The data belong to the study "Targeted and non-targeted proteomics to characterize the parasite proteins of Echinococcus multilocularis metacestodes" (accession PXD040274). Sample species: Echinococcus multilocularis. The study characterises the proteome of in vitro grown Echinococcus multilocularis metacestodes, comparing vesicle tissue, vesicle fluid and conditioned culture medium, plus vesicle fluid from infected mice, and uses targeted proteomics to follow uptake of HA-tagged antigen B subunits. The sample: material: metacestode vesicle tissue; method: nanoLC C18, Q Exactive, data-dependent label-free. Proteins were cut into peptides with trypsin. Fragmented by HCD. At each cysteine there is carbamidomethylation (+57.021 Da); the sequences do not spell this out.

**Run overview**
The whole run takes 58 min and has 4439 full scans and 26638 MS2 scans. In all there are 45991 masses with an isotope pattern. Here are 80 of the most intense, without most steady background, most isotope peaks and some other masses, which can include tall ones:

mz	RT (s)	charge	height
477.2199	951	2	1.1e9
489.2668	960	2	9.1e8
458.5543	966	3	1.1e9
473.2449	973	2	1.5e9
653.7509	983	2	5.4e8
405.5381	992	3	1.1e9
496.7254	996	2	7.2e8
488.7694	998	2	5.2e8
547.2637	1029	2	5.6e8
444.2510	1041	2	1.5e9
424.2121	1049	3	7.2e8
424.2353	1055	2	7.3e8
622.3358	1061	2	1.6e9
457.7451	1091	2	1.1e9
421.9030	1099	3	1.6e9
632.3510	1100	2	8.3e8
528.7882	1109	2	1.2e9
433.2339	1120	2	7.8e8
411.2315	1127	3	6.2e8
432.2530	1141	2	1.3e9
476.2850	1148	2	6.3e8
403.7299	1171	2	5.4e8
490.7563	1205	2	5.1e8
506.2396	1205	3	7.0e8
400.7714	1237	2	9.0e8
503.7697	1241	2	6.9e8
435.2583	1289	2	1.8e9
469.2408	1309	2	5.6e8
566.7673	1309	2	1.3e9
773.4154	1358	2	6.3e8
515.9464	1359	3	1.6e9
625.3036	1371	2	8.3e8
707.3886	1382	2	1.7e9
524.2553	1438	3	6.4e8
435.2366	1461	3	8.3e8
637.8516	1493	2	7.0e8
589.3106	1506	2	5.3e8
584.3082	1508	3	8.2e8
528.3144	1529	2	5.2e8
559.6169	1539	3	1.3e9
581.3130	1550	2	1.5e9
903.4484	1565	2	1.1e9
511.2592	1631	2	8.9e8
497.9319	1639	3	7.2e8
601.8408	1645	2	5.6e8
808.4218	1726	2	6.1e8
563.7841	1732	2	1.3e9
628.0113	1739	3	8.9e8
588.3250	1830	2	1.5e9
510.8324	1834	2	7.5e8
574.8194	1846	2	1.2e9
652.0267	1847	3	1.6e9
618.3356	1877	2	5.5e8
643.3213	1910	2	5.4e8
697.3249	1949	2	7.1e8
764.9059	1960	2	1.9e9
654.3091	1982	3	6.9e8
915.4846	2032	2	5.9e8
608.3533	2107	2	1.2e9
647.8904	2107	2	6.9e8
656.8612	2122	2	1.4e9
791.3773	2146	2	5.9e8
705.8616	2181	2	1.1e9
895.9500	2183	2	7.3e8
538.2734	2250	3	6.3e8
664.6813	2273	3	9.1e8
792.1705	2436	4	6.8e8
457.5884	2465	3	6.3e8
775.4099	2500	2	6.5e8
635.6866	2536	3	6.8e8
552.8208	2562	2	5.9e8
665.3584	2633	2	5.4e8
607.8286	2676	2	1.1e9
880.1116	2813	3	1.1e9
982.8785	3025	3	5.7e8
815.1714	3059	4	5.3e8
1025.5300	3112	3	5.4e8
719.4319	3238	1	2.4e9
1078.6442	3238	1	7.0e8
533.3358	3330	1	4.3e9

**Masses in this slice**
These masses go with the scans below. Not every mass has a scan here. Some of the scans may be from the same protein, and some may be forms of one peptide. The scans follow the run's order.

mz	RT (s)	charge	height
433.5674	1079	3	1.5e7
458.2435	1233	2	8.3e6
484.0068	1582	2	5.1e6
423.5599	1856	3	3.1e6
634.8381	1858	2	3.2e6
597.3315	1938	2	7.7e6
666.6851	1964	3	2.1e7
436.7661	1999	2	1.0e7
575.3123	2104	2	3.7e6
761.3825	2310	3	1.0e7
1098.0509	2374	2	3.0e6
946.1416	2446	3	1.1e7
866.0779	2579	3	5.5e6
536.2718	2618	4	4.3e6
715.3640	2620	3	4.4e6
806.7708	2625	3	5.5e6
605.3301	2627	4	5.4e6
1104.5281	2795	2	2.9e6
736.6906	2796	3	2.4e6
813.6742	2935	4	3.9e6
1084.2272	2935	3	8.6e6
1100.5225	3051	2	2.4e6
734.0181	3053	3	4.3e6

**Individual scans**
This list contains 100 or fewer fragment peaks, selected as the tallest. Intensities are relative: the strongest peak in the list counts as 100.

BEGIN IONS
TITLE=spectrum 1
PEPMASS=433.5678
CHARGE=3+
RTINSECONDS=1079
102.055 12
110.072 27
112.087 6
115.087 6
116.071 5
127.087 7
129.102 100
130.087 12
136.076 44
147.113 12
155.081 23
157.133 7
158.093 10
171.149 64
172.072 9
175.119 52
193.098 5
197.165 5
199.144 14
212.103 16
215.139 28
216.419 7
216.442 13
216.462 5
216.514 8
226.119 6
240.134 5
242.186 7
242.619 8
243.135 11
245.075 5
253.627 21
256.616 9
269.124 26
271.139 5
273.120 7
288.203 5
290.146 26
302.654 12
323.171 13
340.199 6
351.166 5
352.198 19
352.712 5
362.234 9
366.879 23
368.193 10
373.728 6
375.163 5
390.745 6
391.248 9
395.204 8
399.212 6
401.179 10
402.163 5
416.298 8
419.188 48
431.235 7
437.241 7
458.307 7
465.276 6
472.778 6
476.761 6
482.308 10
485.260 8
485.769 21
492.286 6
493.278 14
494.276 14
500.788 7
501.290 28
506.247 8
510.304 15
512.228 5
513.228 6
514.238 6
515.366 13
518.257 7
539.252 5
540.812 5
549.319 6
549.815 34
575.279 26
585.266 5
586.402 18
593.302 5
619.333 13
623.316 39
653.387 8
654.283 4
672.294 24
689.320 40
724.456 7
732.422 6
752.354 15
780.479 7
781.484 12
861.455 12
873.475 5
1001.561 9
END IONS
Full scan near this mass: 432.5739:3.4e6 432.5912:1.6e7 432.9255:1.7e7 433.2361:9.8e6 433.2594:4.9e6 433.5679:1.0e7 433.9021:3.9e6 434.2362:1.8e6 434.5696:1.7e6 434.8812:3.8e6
Match: KIPNGVNGVEDR selected as M+1 (0.90)
Fragment ions: 175.119 is y1+ +R, 290.146 is y2+ +D, 419.188 is y3+ +E, 518.257 is y4+ +V, 575.279 is y5+ +G, 689.320 is y6+ +N, 242.186 is b2+ +KI, 510.304 is b5+ +PNG, 158.093 is y1-NH3+, 273.120 is y2-NH3+, 401.179 is y3-H2O+, 402.163 is y3-NH3+, 672.294 is y6-NH3+, 493.278 is b5-NH3+, 482.308 is a5+, 269.124 is PNG internal, 271.139 is NGV internal, 368.193 is PNGV internal, 102.055 is imm. E, 112.087 is imm. R-NH3
Looks chimeric with: VVPGYGHAVLRK (3+), giving 147.113 is y1+, 199.144 is b2+, 416.298 is y3+, 515.366 is y4+, 586.402 is y5+, 780.479 is y7+

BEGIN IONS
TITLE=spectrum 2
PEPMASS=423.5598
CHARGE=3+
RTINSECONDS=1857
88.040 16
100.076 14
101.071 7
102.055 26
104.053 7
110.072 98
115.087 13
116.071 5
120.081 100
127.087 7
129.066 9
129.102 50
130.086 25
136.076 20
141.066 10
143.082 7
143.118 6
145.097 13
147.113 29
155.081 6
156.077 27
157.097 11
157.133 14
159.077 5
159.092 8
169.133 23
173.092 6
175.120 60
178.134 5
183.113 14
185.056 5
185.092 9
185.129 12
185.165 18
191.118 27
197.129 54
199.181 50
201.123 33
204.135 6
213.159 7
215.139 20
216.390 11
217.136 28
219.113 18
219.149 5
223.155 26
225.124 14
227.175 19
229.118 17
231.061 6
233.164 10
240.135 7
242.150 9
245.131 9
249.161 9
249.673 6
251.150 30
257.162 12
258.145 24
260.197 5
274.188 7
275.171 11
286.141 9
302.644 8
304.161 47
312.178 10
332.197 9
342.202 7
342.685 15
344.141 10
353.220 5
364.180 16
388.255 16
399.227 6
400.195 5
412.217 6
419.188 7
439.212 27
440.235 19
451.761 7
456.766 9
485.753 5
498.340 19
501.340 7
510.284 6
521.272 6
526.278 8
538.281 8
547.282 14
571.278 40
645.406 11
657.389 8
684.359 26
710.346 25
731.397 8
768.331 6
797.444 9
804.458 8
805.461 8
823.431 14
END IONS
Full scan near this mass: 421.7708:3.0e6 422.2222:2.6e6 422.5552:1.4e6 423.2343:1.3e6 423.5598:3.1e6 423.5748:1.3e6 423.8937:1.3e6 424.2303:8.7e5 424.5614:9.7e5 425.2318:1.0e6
Match: HLMGVDDLLQK (0.99)
Fragment ions: 147.113 is y1+ +K, 275.171 is y2+ +Q, 388.255 is y3+ +L, 501.340 is y4+ +L, 731.397 is y6+ +DD, 251.150 is b2+ +HL, 439.212 is b4+ +MG, 538.281 is b5+ +V, 768.331 is b7+ +DD, 129.102 is y1-H2O+, 130.086 is y1-NH3+, 257.162 is y2-H2O+, 258.145 is y2-NH3+, 364.180 is b3-H2O+, 223.155 is a2+, 510.284 is a5+, 342.202 is DLL internal, 88.040 is imm. D, 101.071 is imm. Q, 104.053 is imm. M, 110.072 is imm. H
Looks chimeric with: LLAFLYKDER (3+), giving 175.120 is y1+, 227.175 is b2+, 304.161 is y2+, 419.188 is y3+, 547.282 is y4+, 710.346 is y5+, 823.431 is y6+

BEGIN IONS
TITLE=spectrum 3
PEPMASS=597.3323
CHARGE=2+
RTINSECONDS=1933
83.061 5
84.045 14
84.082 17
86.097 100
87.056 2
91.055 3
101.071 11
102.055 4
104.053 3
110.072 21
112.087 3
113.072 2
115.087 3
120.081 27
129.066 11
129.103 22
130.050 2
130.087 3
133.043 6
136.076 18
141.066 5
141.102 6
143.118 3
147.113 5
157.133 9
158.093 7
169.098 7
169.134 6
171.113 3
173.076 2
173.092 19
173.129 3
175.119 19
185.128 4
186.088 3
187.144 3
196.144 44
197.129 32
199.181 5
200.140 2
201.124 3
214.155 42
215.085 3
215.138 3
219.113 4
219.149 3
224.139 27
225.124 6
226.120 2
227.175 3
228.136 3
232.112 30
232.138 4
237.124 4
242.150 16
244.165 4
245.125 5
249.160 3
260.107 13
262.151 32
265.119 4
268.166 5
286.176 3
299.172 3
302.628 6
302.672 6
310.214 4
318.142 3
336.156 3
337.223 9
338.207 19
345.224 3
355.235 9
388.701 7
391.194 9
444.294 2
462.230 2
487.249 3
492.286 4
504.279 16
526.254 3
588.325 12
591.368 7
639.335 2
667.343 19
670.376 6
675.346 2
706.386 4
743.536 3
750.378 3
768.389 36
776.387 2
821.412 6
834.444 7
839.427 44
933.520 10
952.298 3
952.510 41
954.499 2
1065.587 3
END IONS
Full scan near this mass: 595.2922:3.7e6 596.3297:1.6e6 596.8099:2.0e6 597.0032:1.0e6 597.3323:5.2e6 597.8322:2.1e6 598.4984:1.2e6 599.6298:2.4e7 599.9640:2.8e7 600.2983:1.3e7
Match: QLLATYLESR (0.99)
Fragment ions: 175.119 is y1+ +R, 262.151 is y2+ +S, 391.194 is y3+ +E, 504.279 is y4+ +L, 667.343 is y5+ +Y, 768.389 is y6+ +T, 839.427 is y7+ +A, 952.510 is y8+ +L, 1065.587 is y9+ +L, 242.150 is b2+ +QL, 355.235 is b3+ +L, 158.093 is y1-NH3+, 245.125 is y2-NH3+, 487.249 is y4-NH3+, 750.378 is y6-H2O+, 821.412 is y7-H2O+, 224.139 is b2-H2O+, 225.124 is b2-NH3+, 337.223 is b3-H2O+, 338.207 is b3-NH3+, 101.071 is a1+, 214.155 is a2+, 588.325 is prec-H2O++, 157.133 is LA-CO internal, 173.092 is AT internal, 185.128 is LA internal, 199.181 is LL-CO internal, 227.175 is LL internal, 237.124 is TY-CO internal, 265.119 is TY internal, 268.166 is LAT-H2O internal, 286.176 is LAT internal, 318.142 is ATY-H2O internal, 336.156 is ATY internal, 84.045 is imm. E-H2O, 86.097 is imm. L/I, 102.055 is imm. E, 112.087 is imm. R-NH3, 136.076 is imm. Y

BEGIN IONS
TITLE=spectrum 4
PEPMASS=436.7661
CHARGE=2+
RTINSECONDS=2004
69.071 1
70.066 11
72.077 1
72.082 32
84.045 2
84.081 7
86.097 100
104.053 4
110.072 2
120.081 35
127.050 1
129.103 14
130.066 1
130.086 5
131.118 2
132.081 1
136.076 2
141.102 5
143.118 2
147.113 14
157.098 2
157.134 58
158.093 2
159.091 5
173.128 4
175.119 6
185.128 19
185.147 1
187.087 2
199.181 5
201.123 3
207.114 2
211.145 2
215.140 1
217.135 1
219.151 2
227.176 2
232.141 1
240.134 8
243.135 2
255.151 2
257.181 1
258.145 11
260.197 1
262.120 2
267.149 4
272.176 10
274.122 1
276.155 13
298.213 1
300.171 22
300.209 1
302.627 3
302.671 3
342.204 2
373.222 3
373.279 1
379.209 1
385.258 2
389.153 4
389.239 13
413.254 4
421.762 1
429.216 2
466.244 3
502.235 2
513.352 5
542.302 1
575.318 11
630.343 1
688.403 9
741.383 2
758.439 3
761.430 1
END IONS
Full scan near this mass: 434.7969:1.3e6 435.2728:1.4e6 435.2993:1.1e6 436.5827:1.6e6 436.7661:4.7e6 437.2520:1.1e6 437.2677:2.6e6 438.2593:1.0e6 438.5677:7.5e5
Match: ALLWIEK (0.99)
Fragment ions: 147.113 is y1+ +K, 276.155 is y2+ +E, 389.239 is y3+ +I, 575.318 is y4+ +W, 688.403 is y5+ +L, 185.128 is b2+ +AL, 298.213 is b3+ +L, 129.103 is y1-H2O+, 130.086 is y1-NH3+, 258.145 is y2-H2O+, 157.134 is a2+, 199.181 is LL-CO internal, 215.140 is IE-CO internal, 227.176 is LL internal, 243.135 is IE internal, 272.176 is LW-CO internal, 300.171 is LW internal, 413.254 is LLW internal, 429.216 is WIE internal, 84.045 is imm. E-H2O, 84.081 is imm. K-NH3, 86.097 is imm. L/I, 159.091 is imm. W

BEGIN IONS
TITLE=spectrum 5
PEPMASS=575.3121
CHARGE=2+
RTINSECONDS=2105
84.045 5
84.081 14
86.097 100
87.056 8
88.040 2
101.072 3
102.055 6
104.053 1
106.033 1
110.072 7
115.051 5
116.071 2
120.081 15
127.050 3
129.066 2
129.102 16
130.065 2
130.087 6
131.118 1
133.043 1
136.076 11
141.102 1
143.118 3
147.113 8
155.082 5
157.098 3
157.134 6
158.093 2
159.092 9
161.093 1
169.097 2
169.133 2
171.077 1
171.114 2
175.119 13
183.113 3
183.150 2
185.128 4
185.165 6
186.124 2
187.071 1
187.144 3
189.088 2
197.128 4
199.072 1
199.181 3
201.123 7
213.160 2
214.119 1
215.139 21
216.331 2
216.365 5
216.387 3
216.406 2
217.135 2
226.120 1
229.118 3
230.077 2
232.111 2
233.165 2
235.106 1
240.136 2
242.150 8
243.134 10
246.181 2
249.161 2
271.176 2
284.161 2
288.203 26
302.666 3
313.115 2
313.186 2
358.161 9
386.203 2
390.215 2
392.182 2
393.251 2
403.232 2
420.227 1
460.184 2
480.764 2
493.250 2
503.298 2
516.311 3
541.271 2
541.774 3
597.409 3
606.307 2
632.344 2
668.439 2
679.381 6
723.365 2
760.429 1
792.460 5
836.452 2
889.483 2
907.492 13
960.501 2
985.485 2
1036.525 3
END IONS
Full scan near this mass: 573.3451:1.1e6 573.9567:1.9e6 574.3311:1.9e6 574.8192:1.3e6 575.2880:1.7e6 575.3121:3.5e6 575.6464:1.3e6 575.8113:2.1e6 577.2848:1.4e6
Match: IEDLYLDLR (0.99)
Fragment ions: 175.119 is y1+ +R, 288.203 is y2+ +L, 403.232 is y3+ +D, 516.311 is y4+ +L, 679.381 is y5+ +Y, 792.460 is y6+ +L, 907.492 is y7+ +D, 1036.525 is y8+ +E, 243.134 is b2+ +IE, 358.161 is b3+ +D, 158.093 is y1-NH3+, 271.176 is y2-NH3+, 386.203 is y3-NH3+, 889.483 is y7-H2O+, 215.139 is a2+, 201.123 is DL-CO internal, 229.118 is DL internal, 392.182 is DLY internal, 84.045 is imm. E-H2O, 86.097 is imm. L/I, 88.040 is imm. D, 102.055 is imm. E, 136.076 is imm. Y

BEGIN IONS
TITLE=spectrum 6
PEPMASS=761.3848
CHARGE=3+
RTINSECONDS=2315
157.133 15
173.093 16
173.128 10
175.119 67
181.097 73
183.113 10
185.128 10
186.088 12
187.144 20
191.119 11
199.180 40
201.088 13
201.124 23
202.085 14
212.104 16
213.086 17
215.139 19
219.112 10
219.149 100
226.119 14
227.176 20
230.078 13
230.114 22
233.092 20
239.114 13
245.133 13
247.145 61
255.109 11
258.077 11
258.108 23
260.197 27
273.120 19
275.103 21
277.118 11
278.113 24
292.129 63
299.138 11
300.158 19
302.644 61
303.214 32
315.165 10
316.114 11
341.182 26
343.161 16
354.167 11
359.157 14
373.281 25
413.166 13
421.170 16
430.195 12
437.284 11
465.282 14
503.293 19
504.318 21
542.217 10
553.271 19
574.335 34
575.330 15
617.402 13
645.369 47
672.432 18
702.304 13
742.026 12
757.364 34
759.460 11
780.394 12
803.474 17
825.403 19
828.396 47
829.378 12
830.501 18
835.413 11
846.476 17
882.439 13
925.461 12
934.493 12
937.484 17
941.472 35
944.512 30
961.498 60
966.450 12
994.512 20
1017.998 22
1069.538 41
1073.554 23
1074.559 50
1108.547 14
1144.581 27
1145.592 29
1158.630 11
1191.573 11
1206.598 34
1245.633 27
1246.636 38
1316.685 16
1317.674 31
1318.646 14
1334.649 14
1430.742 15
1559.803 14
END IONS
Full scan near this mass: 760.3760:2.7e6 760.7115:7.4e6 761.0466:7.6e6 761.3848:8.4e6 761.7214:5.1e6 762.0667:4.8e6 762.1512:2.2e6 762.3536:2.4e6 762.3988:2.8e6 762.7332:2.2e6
Match: VFANSLTDVQHQLAGFNTYR selected as M+1 (0.99)
Fragment ions: 175.119 is y1+ +R, 553.271 is y4+ +NTY, 757.364 is y6+ +GF, 828.396 is y7+ +A, 941.472 is y8+ +L, 1069.538 is y9+ +Q, 1206.598 is y10+ +H, 1334.649 is y11+ +Q, 825.403 is y14++ +TDV, 925.461 is y16++ +SL, 1017.998 is y18++ +AN, 247.145 is b2+ +VF, 219.149 is a2+, 255.109 is ANS-H2O internal, 273.120 is ANS internal, 315.165 is NSL internal, 343.161 is DVQ internal

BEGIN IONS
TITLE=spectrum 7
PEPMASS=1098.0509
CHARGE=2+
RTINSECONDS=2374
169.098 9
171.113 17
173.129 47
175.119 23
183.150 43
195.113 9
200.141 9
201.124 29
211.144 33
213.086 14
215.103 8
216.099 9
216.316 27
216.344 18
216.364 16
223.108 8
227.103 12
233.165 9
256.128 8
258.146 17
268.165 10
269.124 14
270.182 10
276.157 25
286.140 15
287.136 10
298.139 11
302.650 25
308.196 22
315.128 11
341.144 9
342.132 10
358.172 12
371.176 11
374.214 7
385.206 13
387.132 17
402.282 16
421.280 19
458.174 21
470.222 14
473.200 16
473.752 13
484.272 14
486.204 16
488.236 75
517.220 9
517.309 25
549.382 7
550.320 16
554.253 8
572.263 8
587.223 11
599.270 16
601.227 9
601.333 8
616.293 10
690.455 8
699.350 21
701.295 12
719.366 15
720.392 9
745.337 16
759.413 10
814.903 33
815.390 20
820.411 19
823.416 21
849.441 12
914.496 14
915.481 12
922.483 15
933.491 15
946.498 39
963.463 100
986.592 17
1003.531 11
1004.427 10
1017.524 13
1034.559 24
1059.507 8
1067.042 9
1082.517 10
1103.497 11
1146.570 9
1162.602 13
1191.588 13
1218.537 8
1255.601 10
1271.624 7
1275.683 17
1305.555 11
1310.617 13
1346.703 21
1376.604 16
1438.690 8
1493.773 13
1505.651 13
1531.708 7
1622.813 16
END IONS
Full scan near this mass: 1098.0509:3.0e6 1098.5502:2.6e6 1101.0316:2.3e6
Match: LGVPPLLEASDVCVEQPDEK (0.99)
Fragment ions: 276.157 is y2+ +EK, 488.236 is y4+ +PD, 616.293 is y5+ +Q, 745.337 is y6+ +E, 1004.427 is y8+ +CV, 1103.497 is y9+ +V, 1218.537 is y10+ +D, 1305.555 is y11+ +S, 1376.604 is y12+ +A, 1505.651 is y13+ +E, 963.463 is y17++, 171.113 is b2+ +LG, 270.182 is b3+ +V, 690.455 is b7+, 258.146 is y2-H2O+, 470.222 is y4-H2O+, 599.270 is y5-NH3+, 308.196 is PPL internal, 341.144 is QPD internal, 342.132 is PDE internal, 421.280 is PPLL internal, 550.320 is PPLLE internal

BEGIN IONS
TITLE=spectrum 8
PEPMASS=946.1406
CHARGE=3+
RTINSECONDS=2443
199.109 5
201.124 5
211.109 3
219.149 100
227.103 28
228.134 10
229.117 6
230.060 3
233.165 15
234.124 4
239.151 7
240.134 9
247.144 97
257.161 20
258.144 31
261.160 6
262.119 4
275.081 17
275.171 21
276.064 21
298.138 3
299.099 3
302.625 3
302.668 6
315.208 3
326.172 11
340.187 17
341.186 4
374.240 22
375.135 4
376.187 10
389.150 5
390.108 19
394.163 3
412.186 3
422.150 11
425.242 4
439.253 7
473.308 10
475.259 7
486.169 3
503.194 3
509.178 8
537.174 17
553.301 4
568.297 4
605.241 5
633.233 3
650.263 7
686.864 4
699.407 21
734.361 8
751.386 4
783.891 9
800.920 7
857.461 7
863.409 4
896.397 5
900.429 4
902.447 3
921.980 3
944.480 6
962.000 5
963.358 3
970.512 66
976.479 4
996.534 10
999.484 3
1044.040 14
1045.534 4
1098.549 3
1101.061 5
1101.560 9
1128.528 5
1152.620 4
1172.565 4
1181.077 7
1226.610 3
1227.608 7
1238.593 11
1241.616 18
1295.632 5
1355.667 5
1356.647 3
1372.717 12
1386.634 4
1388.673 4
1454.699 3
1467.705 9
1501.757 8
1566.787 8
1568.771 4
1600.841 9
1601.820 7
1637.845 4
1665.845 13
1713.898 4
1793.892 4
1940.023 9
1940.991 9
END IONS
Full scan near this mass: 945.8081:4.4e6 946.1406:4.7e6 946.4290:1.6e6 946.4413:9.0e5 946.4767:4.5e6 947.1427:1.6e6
Match: VFIDCNFPEIVEGYRPAEPEVVQK selected as M+1 (0.99)
Fragment ions: 275.171 is y2+ +QK, 374.240 is y3+ +V, 473.308 is y4+ +V, 699.407 is y6+ +PE, 996.534 is y9+ +PAE, 1152.620 is y10+ +R, 1372.717 is y12+ +GY, 686.864 is y12++, 1501.757 is y13+ +E, 751.386 is y13++, 1600.841 is y14+ +V, 800.920 is y14++, 1713.898 is y15+ +I, 857.461 is y15++, 921.980 is y16++ +E, 1940.023 is y17+ +P, 970.512 is y17++, 1044.040 is y18++ +F, 1101.061 is y19++ +N, 1181.077 is y20++ +C, 1238.593 is y21++ +D, 247.144 is b2+ +VF, 475.259 is b4+ +ID, 896.397 is b7+ +CNF, 257.161 is y2-H2O+, 258.144 is y2-NH3+, 962.000 is y17-NH3++, 1172.565 is y20-NH3++, 219.149 is a2+, 199.109 is PE-CO internal, 201.124 is ID-CO internal, 227.103 is PE internal, 228.134 is VQ internal, 229.117 is ID internal, 233.165 is FI-CO internal, 234.124 is NF-CO internal, 261.160 is FI internal, 262.119 is NF internal, 275.081 is CN internal, 276.064 is DC internal, 298.138 is PAE internal, 326.172 is PEV internal, 340.187 is PEI internal, 376.187 is FID internal, 389.150 is IDC internal, 390.108 is DCN internal, 422.150 is CNF internal, 425.242 is PEVV internal, 439.253 is PEIV internal, 503.194 is IDCN internal, 537.174 is DCNF internal, 553.301 is PEVVQ internal, 568.297 is PEIVE internal, 1101.560 is y19++ isotope

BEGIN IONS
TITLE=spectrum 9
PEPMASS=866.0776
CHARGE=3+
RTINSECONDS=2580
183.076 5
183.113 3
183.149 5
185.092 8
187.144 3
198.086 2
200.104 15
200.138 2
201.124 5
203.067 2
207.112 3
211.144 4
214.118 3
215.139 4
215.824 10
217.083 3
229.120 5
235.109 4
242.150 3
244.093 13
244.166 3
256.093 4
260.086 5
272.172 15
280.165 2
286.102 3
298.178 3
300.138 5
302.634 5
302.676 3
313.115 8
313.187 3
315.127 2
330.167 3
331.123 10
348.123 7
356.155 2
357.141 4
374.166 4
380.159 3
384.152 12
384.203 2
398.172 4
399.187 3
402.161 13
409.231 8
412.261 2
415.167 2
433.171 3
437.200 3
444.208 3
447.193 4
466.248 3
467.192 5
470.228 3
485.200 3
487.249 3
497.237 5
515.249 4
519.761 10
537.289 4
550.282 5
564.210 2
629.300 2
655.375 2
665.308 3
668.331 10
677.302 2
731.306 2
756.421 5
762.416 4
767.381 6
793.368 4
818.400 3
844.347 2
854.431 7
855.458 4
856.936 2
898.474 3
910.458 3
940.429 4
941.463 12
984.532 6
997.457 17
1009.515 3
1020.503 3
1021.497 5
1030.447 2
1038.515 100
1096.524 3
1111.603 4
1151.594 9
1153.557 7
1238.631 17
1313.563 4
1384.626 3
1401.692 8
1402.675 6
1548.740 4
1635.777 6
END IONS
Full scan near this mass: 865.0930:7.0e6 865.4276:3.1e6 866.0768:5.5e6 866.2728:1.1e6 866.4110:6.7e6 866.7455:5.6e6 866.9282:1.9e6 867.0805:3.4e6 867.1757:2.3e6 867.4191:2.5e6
Match: ASDGAITDMVSFYSLPSSVMQHPR (0.99)
Fragment ions: 272.172 is y2+ +PR, 409.231 is y3+ +H, 537.289 is y4+ +Q, 668.331 is y5+ +M, 384.203 is y6++ +V, 854.431 is y7+ +S, 941.463 is y8+ +S, 1038.515 is y9+ +P, 519.761 is y9++, 1151.594 is y10+ +L, 1238.631 is y11+ +S, 1401.692 is y12+ +Y, 818.400 is y14++ +SF, 331.123 is b4+, 402.161 is b5+ +A, 515.249 is b6+ +I, 1020.503 is y9-H2O+, 1021.497 is y9-NH3+, 1153.557 is y21-NH3++, 256.093 is b3-H2O+, 313.115 is b4-H2O+, 384.152 is b5-H2O+, 497.237 is b6-H2O+, 844.347 is b9-H2O+, 1030.447 is b11-H2O+, 374.166 is a5+, 487.249 is a6+, 183.113 is SL-H2O internal, 183.149 is LP-CO internal, 185.092 is PS internal, 187.144 is IT-CO internal, 201.124 is SL internal, 203.067 is SD internal, 207.112 is SF-CO internal, 211.144 is LP internal, 215.139 is IT internal, 217.083 is TD internal, 235.109 is SF internal, 242.150 is GAI internal, 244.093 is DGA internal, 260.086 is SDG internal, 280.165 is SLP-H2O internal, 298.178 is SLP internal, 330.167 is ITD internal, 348.123 is TDM internal, 380.159 is SFY-H2O internal, 398.172 is SFY internal, 447.193 is TDMV internal, 485.200 is SFYS internal

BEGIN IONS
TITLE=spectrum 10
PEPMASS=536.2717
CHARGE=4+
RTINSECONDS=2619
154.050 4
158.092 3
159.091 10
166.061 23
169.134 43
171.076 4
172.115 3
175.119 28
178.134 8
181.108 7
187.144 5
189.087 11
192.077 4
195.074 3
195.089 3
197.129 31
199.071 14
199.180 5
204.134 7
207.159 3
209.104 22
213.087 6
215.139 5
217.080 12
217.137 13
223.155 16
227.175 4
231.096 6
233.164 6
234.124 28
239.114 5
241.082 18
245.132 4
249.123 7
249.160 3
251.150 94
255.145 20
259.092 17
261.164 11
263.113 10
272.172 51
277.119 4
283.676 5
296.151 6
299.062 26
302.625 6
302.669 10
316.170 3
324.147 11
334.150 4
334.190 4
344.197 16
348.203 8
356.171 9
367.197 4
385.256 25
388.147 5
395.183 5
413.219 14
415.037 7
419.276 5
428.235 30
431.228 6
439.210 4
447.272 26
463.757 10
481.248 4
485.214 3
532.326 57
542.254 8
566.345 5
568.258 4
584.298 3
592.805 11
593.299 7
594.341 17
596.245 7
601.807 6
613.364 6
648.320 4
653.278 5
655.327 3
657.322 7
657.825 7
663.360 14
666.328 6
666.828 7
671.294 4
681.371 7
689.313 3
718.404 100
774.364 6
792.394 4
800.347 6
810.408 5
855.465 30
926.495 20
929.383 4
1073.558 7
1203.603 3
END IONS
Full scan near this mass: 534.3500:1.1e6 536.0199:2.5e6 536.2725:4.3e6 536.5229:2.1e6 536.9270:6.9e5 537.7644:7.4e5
Match: LHPVFSEEEFAHWFLPR selected as M+1 (0.99)
Fragment ions: 175.119 is y1+ +R, 272.172 is y2+ +P, 385.256 is y3+ +L, 532.326 is y4+ +F, 718.404 is y5+ +W, 855.465 is y6+ +H, 428.235 is y6++, 926.495 is y7+ +A, 463.757 is y7++, 1073.558 is y8+ +F, 601.807 is y9++ +E, 666.328 is y10++ +E, 774.364 is y12++ +SE, 251.150 is b2+ +LH, 348.203 is b3+ +P, 447.272 is b4+ +V, 594.341 is b5+ +F, 681.371 is b6+ +S, 810.408 is b7+ +E, 158.092 is y1-NH3+, 255.145 is y2-NH3+, 592.805 is y9-H2O++, 593.299 is y9-NH3++, 657.322 is y10-H2O++, 657.825 is y10-NH3++, 663.360 is b6-H2O+, 792.394 is b7-H2O+, 223.155 is a2+, 419.276 is a4+, 566.345 is a5+, 169.134 is PV-CO internal, 181.108 is AH-CO internal, 189.087 is SE-CO internal, 197.129 is PV internal, 199.071 is SE-H2O internal, 209.104 is AH internal, 217.080 is SE internal, 231.096 is EE-CO internal, 241.082 is EE-H2O internal, 249.123 is EF-CO internal, 259.092 is EE internal, 277.119 is EF internal, 296.151 is HW-CO internal, 324.147 is HW internal, 334.190 is HPV internal, 344.197 is PVF internal, 356.171 is FAH internal, 395.183 is AHW internal, 431.228 is PVFS internal, 485.214 is EFAH internal, 542.254 is FAHW internal, 584.298 is HWFL internal, 689.313 is PVFSEE internal, 159.091 is imm. W, 666.828 is y10++ isotope

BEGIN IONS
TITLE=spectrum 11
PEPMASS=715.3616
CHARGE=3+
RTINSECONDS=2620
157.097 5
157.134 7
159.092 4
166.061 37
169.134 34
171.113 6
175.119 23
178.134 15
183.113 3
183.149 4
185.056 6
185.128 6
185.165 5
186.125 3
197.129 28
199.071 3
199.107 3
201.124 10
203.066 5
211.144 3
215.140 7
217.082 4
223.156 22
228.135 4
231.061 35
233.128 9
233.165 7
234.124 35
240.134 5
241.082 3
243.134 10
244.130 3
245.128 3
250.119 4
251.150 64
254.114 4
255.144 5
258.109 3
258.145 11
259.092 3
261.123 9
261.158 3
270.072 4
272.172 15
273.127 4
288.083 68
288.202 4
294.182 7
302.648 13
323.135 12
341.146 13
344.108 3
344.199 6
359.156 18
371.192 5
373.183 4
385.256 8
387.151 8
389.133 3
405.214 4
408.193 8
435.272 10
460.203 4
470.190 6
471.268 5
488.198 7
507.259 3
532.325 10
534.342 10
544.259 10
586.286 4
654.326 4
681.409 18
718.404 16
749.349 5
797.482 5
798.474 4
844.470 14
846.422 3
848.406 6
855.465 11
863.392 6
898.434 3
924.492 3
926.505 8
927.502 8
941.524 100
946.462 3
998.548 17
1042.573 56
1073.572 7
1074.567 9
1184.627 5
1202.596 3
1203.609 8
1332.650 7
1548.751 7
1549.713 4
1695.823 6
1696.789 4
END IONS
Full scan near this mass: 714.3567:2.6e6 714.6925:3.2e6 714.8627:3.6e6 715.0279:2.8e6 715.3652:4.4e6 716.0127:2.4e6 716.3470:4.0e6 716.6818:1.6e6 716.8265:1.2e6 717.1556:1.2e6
Match: LHPVFSEEEFAHWFLPR selected as M+3 (0.99)
Fragment ions: 175.119 is y1+ +R, 272.172 is y2+ +P, 385.256 is y3+ +L, 532.325 is y4+ +F, 718.404 is y5+ +W, 855.465 is y6+ +H, 926.505 is y7+ +A, 1073.572 is y8+ +F, 251.150 is b2+ +LH, 255.144 is y2-NH3+, 223.156 is a2+, 159.092 is imm. W, 927.502 is y7+ isotope, 1074.567 is y8+ isotope

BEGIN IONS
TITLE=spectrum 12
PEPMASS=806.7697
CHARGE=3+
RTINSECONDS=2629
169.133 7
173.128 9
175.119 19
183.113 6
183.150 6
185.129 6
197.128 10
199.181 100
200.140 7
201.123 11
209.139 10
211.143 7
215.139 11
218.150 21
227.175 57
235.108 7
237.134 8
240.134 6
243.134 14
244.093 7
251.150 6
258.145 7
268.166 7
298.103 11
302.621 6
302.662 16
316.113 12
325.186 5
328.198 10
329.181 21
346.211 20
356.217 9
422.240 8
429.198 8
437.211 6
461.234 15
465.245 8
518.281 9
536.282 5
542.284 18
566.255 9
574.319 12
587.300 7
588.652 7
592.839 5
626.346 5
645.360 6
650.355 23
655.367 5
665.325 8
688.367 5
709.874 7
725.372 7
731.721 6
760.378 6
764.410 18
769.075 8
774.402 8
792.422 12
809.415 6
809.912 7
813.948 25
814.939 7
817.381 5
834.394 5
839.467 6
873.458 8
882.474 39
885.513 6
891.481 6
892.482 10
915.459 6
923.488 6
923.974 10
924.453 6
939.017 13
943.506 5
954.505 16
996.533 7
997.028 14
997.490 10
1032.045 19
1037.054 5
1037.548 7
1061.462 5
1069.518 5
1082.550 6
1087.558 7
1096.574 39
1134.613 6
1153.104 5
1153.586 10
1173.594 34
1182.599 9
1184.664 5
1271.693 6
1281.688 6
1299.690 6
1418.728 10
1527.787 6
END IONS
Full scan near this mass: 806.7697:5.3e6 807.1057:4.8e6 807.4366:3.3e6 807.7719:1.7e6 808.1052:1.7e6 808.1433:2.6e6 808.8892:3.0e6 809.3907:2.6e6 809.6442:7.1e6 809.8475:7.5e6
Match: LLEADIHVLDDRLNQVLDQAK (0.99)
Fragment ions: 218.150 is y2+ +AK, 346.211 is y3+ +Q, 461.234 is y4+ +D, 574.319 is y5+ +L, 1184.664 is y10+, 592.839 is y10++, 1299.690 is y11+ +D, 650.355 is y11++, 1527.787 is y13+ +LD, 764.410 is y13++, 813.948 is y14++ +V, 882.474 is y15++ +H, 939.017 is y16++ +I, 996.533 is y17++ +D, 1032.045 is y18++ +A, 688.367 is y18+++, 1096.574 is y19++ +E, 1153.104 is y20++ +L, 769.075 is y20+++, 227.175 is b2+ +LL, 356.217 is b3+ +E, 542.284 is b5+ +AD, 655.367 is b6+ +I, 792.422 is b7+ +H, 891.481 is b8+ +V, 873.458 is b15++, 1037.054 is b18++ +VLD, 200.140 is y2-H2O+, 201.123 is y2-NH3+, 329.181 is y3-NH3+, 328.198 is y6-H2O++, 1281.688 is y11-H2O+, 1087.558 is y19-H2O++, 774.402 is b7-H2O+, 199.181 is a2+, 209.139 is HV-CO internal, 215.139 is LE-CO internal, 237.134 is HV internal, 243.134 is LE internal, 244.093 is DQ internal, 251.150 is IH internal, 298.103 is EAD-H2O internal, 316.113 is EAD internal, 429.198 is LEAD internal, 437.211 is ADIH internal, 465.245 is DIHV internal, 997.028 is y17++ isotope, 1037.548 is b18++ isotope

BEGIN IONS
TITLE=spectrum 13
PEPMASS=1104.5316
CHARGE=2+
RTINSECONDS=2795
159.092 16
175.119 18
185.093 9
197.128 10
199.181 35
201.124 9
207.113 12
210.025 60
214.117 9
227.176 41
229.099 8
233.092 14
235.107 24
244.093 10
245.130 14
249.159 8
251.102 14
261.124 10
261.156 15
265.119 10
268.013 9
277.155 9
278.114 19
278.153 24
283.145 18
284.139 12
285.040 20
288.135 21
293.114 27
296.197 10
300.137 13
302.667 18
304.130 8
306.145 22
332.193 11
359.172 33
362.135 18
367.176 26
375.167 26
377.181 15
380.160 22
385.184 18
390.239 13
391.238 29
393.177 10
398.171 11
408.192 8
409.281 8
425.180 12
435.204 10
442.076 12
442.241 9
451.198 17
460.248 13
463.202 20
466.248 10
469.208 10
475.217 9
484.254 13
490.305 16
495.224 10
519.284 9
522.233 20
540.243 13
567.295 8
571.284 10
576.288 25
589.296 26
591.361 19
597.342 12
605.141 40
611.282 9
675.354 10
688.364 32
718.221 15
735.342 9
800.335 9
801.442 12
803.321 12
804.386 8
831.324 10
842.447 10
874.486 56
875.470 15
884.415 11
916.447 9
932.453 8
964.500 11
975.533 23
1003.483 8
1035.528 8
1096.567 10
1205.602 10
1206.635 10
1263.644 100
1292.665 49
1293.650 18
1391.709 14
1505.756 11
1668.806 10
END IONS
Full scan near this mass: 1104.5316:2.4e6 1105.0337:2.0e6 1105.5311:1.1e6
Match: AAYSFYNVSTETPWTVLMK (0.90)
Fragment ions: 278.153 is y2+ +MK, 391.238 is y3+ +L, 490.305 is y4+ +V, 591.361 is y5+ +T, 874.486 is y7+ +PW, 975.533 is y8+ +T, 1205.602 is y10+ +TE, 1292.665 is y11+ +S, 1391.709 is y12+ +V, 1505.756 is y13+ +N, 1668.806 is y14+ +Y, 306.145 is b3+ +AAY, 393.177 is b4+ +S, 540.243 is b5+ +F, 261.124 is y2-NH3+, 288.135 is b3-H2O+, 375.167 is b4-H2O+, 522.233 is b5-H2O+, 800.335 is b7-NH3+, 367.176 is TPW-H2O internal, 377.181 is YNV internal, 380.160 is YSF-H2O internal, 385.184 is TPW internal, 398.171 is YSF internal, 425.180 is FYN internal, 469.208 is AYSF internal, 484.254 is PWTV internal, 597.342 is PWTVL internal, 159.092 is imm. W

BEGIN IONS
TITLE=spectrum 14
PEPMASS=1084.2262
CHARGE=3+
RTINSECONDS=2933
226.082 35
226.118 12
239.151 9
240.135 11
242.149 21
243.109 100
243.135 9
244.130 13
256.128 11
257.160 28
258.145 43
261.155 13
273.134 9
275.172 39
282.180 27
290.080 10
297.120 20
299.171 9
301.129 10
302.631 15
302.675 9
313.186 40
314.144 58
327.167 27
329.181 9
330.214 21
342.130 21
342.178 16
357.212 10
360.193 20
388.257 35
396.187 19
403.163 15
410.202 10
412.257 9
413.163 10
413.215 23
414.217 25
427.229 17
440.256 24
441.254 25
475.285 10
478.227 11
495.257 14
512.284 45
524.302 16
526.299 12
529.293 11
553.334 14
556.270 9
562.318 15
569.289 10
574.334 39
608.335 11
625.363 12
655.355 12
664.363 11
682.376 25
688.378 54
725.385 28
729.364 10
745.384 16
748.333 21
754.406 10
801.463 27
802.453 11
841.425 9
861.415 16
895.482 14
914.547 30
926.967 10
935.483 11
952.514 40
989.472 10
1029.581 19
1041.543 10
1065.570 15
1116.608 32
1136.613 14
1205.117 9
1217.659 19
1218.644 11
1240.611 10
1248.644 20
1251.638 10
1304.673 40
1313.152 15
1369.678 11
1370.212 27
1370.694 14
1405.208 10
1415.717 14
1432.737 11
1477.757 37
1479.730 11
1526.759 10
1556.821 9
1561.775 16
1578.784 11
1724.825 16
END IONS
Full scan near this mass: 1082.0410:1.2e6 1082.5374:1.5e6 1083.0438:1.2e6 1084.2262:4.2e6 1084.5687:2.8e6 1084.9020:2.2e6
Match: VVNQALESSQLLDKYEQSTSDLLNWIQK selected as M+1 (0.99)
Fragment ions: 275.172 is y2+ +QK, 388.257 is y3+ +I, 574.334 is y4+ +W, 688.378 is y5+ +N, 801.463 is y6+ +L, 914.547 is y7+ +L, 1029.581 is y8+ +D, 1116.608 is y9+ +S, 1217.659 is y10+ +T, 1304.673 is y11+ +S, 1432.737 is y12+ +Q, 1561.775 is y13+ +E, 1724.825 is y14+ +Y, 926.967 is y15++ +K, 1205.117 is y20++, 1248.644 is y21++ +S, 1313.152 is y22++ +E, 1369.678 is y23++ +L, 1405.208 is y24++ +A, 313.186 is b3+ +VVN, 441.254 is b4+ +Q, 512.284 is b5+ +A, 625.363 is b6+ +L, 754.406 is b7+ +E, 841.425 is b8+ +S, 257.160 is y2-H2O+, 258.145 is y2-NH3+, 1415.717 is y12-NH3+, 495.257 is b5-NH3+, 608.335 is b6-NH3+, 1479.730 is b26-NH3++, 314.144 is NQA internal, 329.181 is SQL internal, 342.178 is VNQ internal, 357.212 is LDK internal, 413.215 is VNQA internal, 427.229 is NQAL internal

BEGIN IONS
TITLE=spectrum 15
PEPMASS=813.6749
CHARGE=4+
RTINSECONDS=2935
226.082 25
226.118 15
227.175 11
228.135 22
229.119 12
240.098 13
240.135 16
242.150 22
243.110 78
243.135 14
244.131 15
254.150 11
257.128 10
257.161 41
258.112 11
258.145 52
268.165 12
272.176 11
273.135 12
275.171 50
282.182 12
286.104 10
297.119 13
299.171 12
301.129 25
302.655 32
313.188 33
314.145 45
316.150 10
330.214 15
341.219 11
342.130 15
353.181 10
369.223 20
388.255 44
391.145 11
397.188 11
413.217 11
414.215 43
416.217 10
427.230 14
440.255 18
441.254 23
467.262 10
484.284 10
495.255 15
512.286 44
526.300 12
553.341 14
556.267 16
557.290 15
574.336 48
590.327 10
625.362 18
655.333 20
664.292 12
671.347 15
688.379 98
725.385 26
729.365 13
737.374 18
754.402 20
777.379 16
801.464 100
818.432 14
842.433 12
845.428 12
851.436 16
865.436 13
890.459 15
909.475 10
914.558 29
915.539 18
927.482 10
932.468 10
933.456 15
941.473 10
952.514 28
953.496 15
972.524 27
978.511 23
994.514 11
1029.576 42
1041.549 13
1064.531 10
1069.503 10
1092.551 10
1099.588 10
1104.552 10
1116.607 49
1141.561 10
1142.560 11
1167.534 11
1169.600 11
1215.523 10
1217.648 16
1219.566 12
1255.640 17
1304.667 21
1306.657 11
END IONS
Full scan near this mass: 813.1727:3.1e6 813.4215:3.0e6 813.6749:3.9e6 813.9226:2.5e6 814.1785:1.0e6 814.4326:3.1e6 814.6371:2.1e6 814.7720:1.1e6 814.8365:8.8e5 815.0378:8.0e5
Match: VVNQALESSQLLDKYEQSTSDLLNWIQK selected as M+2 (0.98)
Fragment ions: 275.171 is y2+ +QK, 388.255 is y3+ +I, 574.336 is y4+ +W, 688.379 is y5+ +N, 801.464 is y6+ +L, 914.558 is y7+ +L, 1029.576 is y8+ +D, 1116.607 is y9+ +S, 1217.648 is y10+ +T, 1304.667 is y11+ +S, 313.188 is b3+ +VVN, 441.254 is b4+ +Q, 512.286 is b5+ +A, 625.362 is b6+ +L, 754.402 is b7+ +E, 1169.600 is b11+, 909.475 is b16++, 257.161 is y2-H2O+, 258.145 is y2-NH3+, 671.347 is y5-NH3+, 1099.588 is y9-NH3+, 495.255 is b5-NH3+, 737.374 is b7-NH3+, 314.145 is NQA internal, 316.150 is SDL internal, 341.219 is LLN internal, 391.145 is STSD internal, 413.217 is VNQA internal, 414.215 is LNW internal, 416.217 is SSQL internal, 427.230 is NQAL internal

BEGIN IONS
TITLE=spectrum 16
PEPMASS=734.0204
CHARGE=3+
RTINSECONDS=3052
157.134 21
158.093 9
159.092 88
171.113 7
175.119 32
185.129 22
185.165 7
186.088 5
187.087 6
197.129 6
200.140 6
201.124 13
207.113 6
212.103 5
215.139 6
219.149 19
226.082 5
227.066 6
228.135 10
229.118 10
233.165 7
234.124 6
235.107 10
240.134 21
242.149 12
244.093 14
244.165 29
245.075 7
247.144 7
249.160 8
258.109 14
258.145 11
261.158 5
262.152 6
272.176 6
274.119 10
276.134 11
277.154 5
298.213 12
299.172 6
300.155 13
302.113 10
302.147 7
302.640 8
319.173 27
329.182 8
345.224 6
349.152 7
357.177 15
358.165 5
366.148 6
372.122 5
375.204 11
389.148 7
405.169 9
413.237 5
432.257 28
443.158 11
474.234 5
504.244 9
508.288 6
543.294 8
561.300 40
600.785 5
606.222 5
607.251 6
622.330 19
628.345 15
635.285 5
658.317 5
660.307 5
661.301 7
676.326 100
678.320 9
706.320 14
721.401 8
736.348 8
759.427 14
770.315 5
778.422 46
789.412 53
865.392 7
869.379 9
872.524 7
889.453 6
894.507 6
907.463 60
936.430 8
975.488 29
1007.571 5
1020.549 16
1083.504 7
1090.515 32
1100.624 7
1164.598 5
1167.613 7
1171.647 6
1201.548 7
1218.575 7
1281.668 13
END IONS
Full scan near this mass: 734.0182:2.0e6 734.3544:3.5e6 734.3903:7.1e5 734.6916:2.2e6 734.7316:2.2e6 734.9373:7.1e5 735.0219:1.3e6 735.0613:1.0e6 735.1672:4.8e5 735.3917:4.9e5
Match: VFQEMAYLQDWIDEIGSR (0.99)
Fragment ions: 175.119 is y1+ +R, 262.152 is y2+ +S, 319.173 is y3+ +G, 432.257 is y4+ +I, 561.300 is y5+ +E, 676.326 is y6+ +D, 789.412 is y7+ +I, 975.488 is y8+ +W, 1090.515 is y9+ +D, 1218.575 is y10+ +Q, 247.144 is b2+ +VF, 375.204 is b3+ +Q, 504.244 is b4+ +E, 635.285 is b5+ +M, 706.320 is b6+ +A, 869.379 is b7+ +Y, 158.093 is y1-NH3+, 302.147 is y3-NH3+, 543.294 is y5-H2O+, 658.317 is y6-H2O+, 1201.548 is y10-NH3+, 600.785 is y10-H2O++, 219.149 is a2+, 171.113 is IG internal, 201.124 is ID-CO internal, 207.113 is AY-CO internal, 227.066 is DE-H2O internal, 229.118 is ID internal, 235.107 is AY internal, 240.134 is IGS-H2O internal, 242.149 is LQ internal, 244.093 is QD internal, 245.075 is DE internal, 249.160 is YL-CO internal, 258.109 is QE internal, 258.145 is IGS internal, 274.119 is DW-CO internal, 276.134 is FQ internal, 277.154 is YL internal, 300.155 is EIG internal, 302.113 is DW internal, 357.177 is LQD internal, 366.148 is MAY internal, 389.148 is QEM internal, 159.092 is imm. W

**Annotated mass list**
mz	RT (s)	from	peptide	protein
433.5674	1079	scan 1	KIPNGVNGVEDR selected as M+1	dihydropyrimidinase (A0A068YBB3)
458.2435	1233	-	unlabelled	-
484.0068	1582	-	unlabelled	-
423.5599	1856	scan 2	HLMGVDDLLQK	Spectrin beta chain (A0A068YF82)
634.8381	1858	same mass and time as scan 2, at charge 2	HLMGVDDLLQK	Spectrin beta chain (A0A068YF82)
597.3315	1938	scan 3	QLLATYLESR	Glycylpeptide N-tetradecanoyltransferase (A0A068YBS9)
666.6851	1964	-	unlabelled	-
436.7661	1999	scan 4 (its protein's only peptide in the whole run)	ALLWIEK	Expressed conserved protein (A0A068YG67) (rests on one peptide)
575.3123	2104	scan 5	IEDLYLDLR	Spectrin beta chain (A0A068YF82)
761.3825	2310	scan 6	VFANSLTDVQHQLAGFNTYR selected as M+1	Spectrin beta chain (A0A068YF82)
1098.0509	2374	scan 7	LGVPPLLEASDVCVEQPDEK	Spectrin beta chain (A0A068YF82)
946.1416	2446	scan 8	VFIDCNFPEIVEGYRPAEPEVVQK selected as M+1	Spectrin beta chain (A0A068YF82)
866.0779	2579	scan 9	ASDGAITDMVSFYSLPSSVMQHPR	Glycylpeptide N-tetradecanoyltransferase (A0A068YBS9)
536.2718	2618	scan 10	LHPVFSEEEFAHWFLPR selected as M+1	Glycylpeptide N-tetradecanoyltransferase (A0A068YBS9)
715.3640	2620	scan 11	LHPVFSEEEFAHWFLPR selected as M+3	Glycylpeptide N-tetradecanoyltransferase (A0A068YBS9)
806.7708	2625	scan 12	LLEADIHVLDDRLNQVLDQAK	Spectrin beta chain (A0A068YF82)
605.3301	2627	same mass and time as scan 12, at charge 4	LLEADIHVLDDRLNQVLDQAK	Spectrin beta chain (A0A068YF82)
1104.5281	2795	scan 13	AAYSFYNVSTETPWTVLMK	Glycylpeptide N-tetradecanoyltransferase (A0A068YBS9)
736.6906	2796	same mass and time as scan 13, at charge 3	AAYSFYNVSTETPWTVLMK	Glycylpeptide N-tetradecanoyltransferase (A0A068YBS9)
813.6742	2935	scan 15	VVNQALESSQLLDKYEQSTSDLLNWIQK selected as M+2	Spectrin beta chain (A0A068YF82)
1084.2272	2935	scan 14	VVNQALESSQLLDKYEQSTSDLLNWIQK selected as M+1	Spectrin beta chain (A0A068YF82)
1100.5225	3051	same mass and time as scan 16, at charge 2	VFQEMAYLQDWIDEIGSR	Spectrin beta chain (A0A068YF82)
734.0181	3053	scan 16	VFQEMAYLQDWIDEIGSR	Spectrin beta chain (A0A068YF82)

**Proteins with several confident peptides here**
- Scans 2, 5, 6, 7, 8, 12, 14, 15 and 16: 8 peptides of Spectrin beta chain (EmuJ_000849000, A0A068YF82). These scans cover residues 61-69, 231-250, 279-306, 315-334, 519-536, 545-555 and 558-602 of its 2332 residues.
- Scans 3, 9, 10, 11 and 13: 4 peptides of Glycylpeptide N-tetradecanoyltransferase (EmuJ_000721200, A0A068YBS9). These scans cover residues 311-320, 323-339, 351-374 and 380-398 of its 497 residues.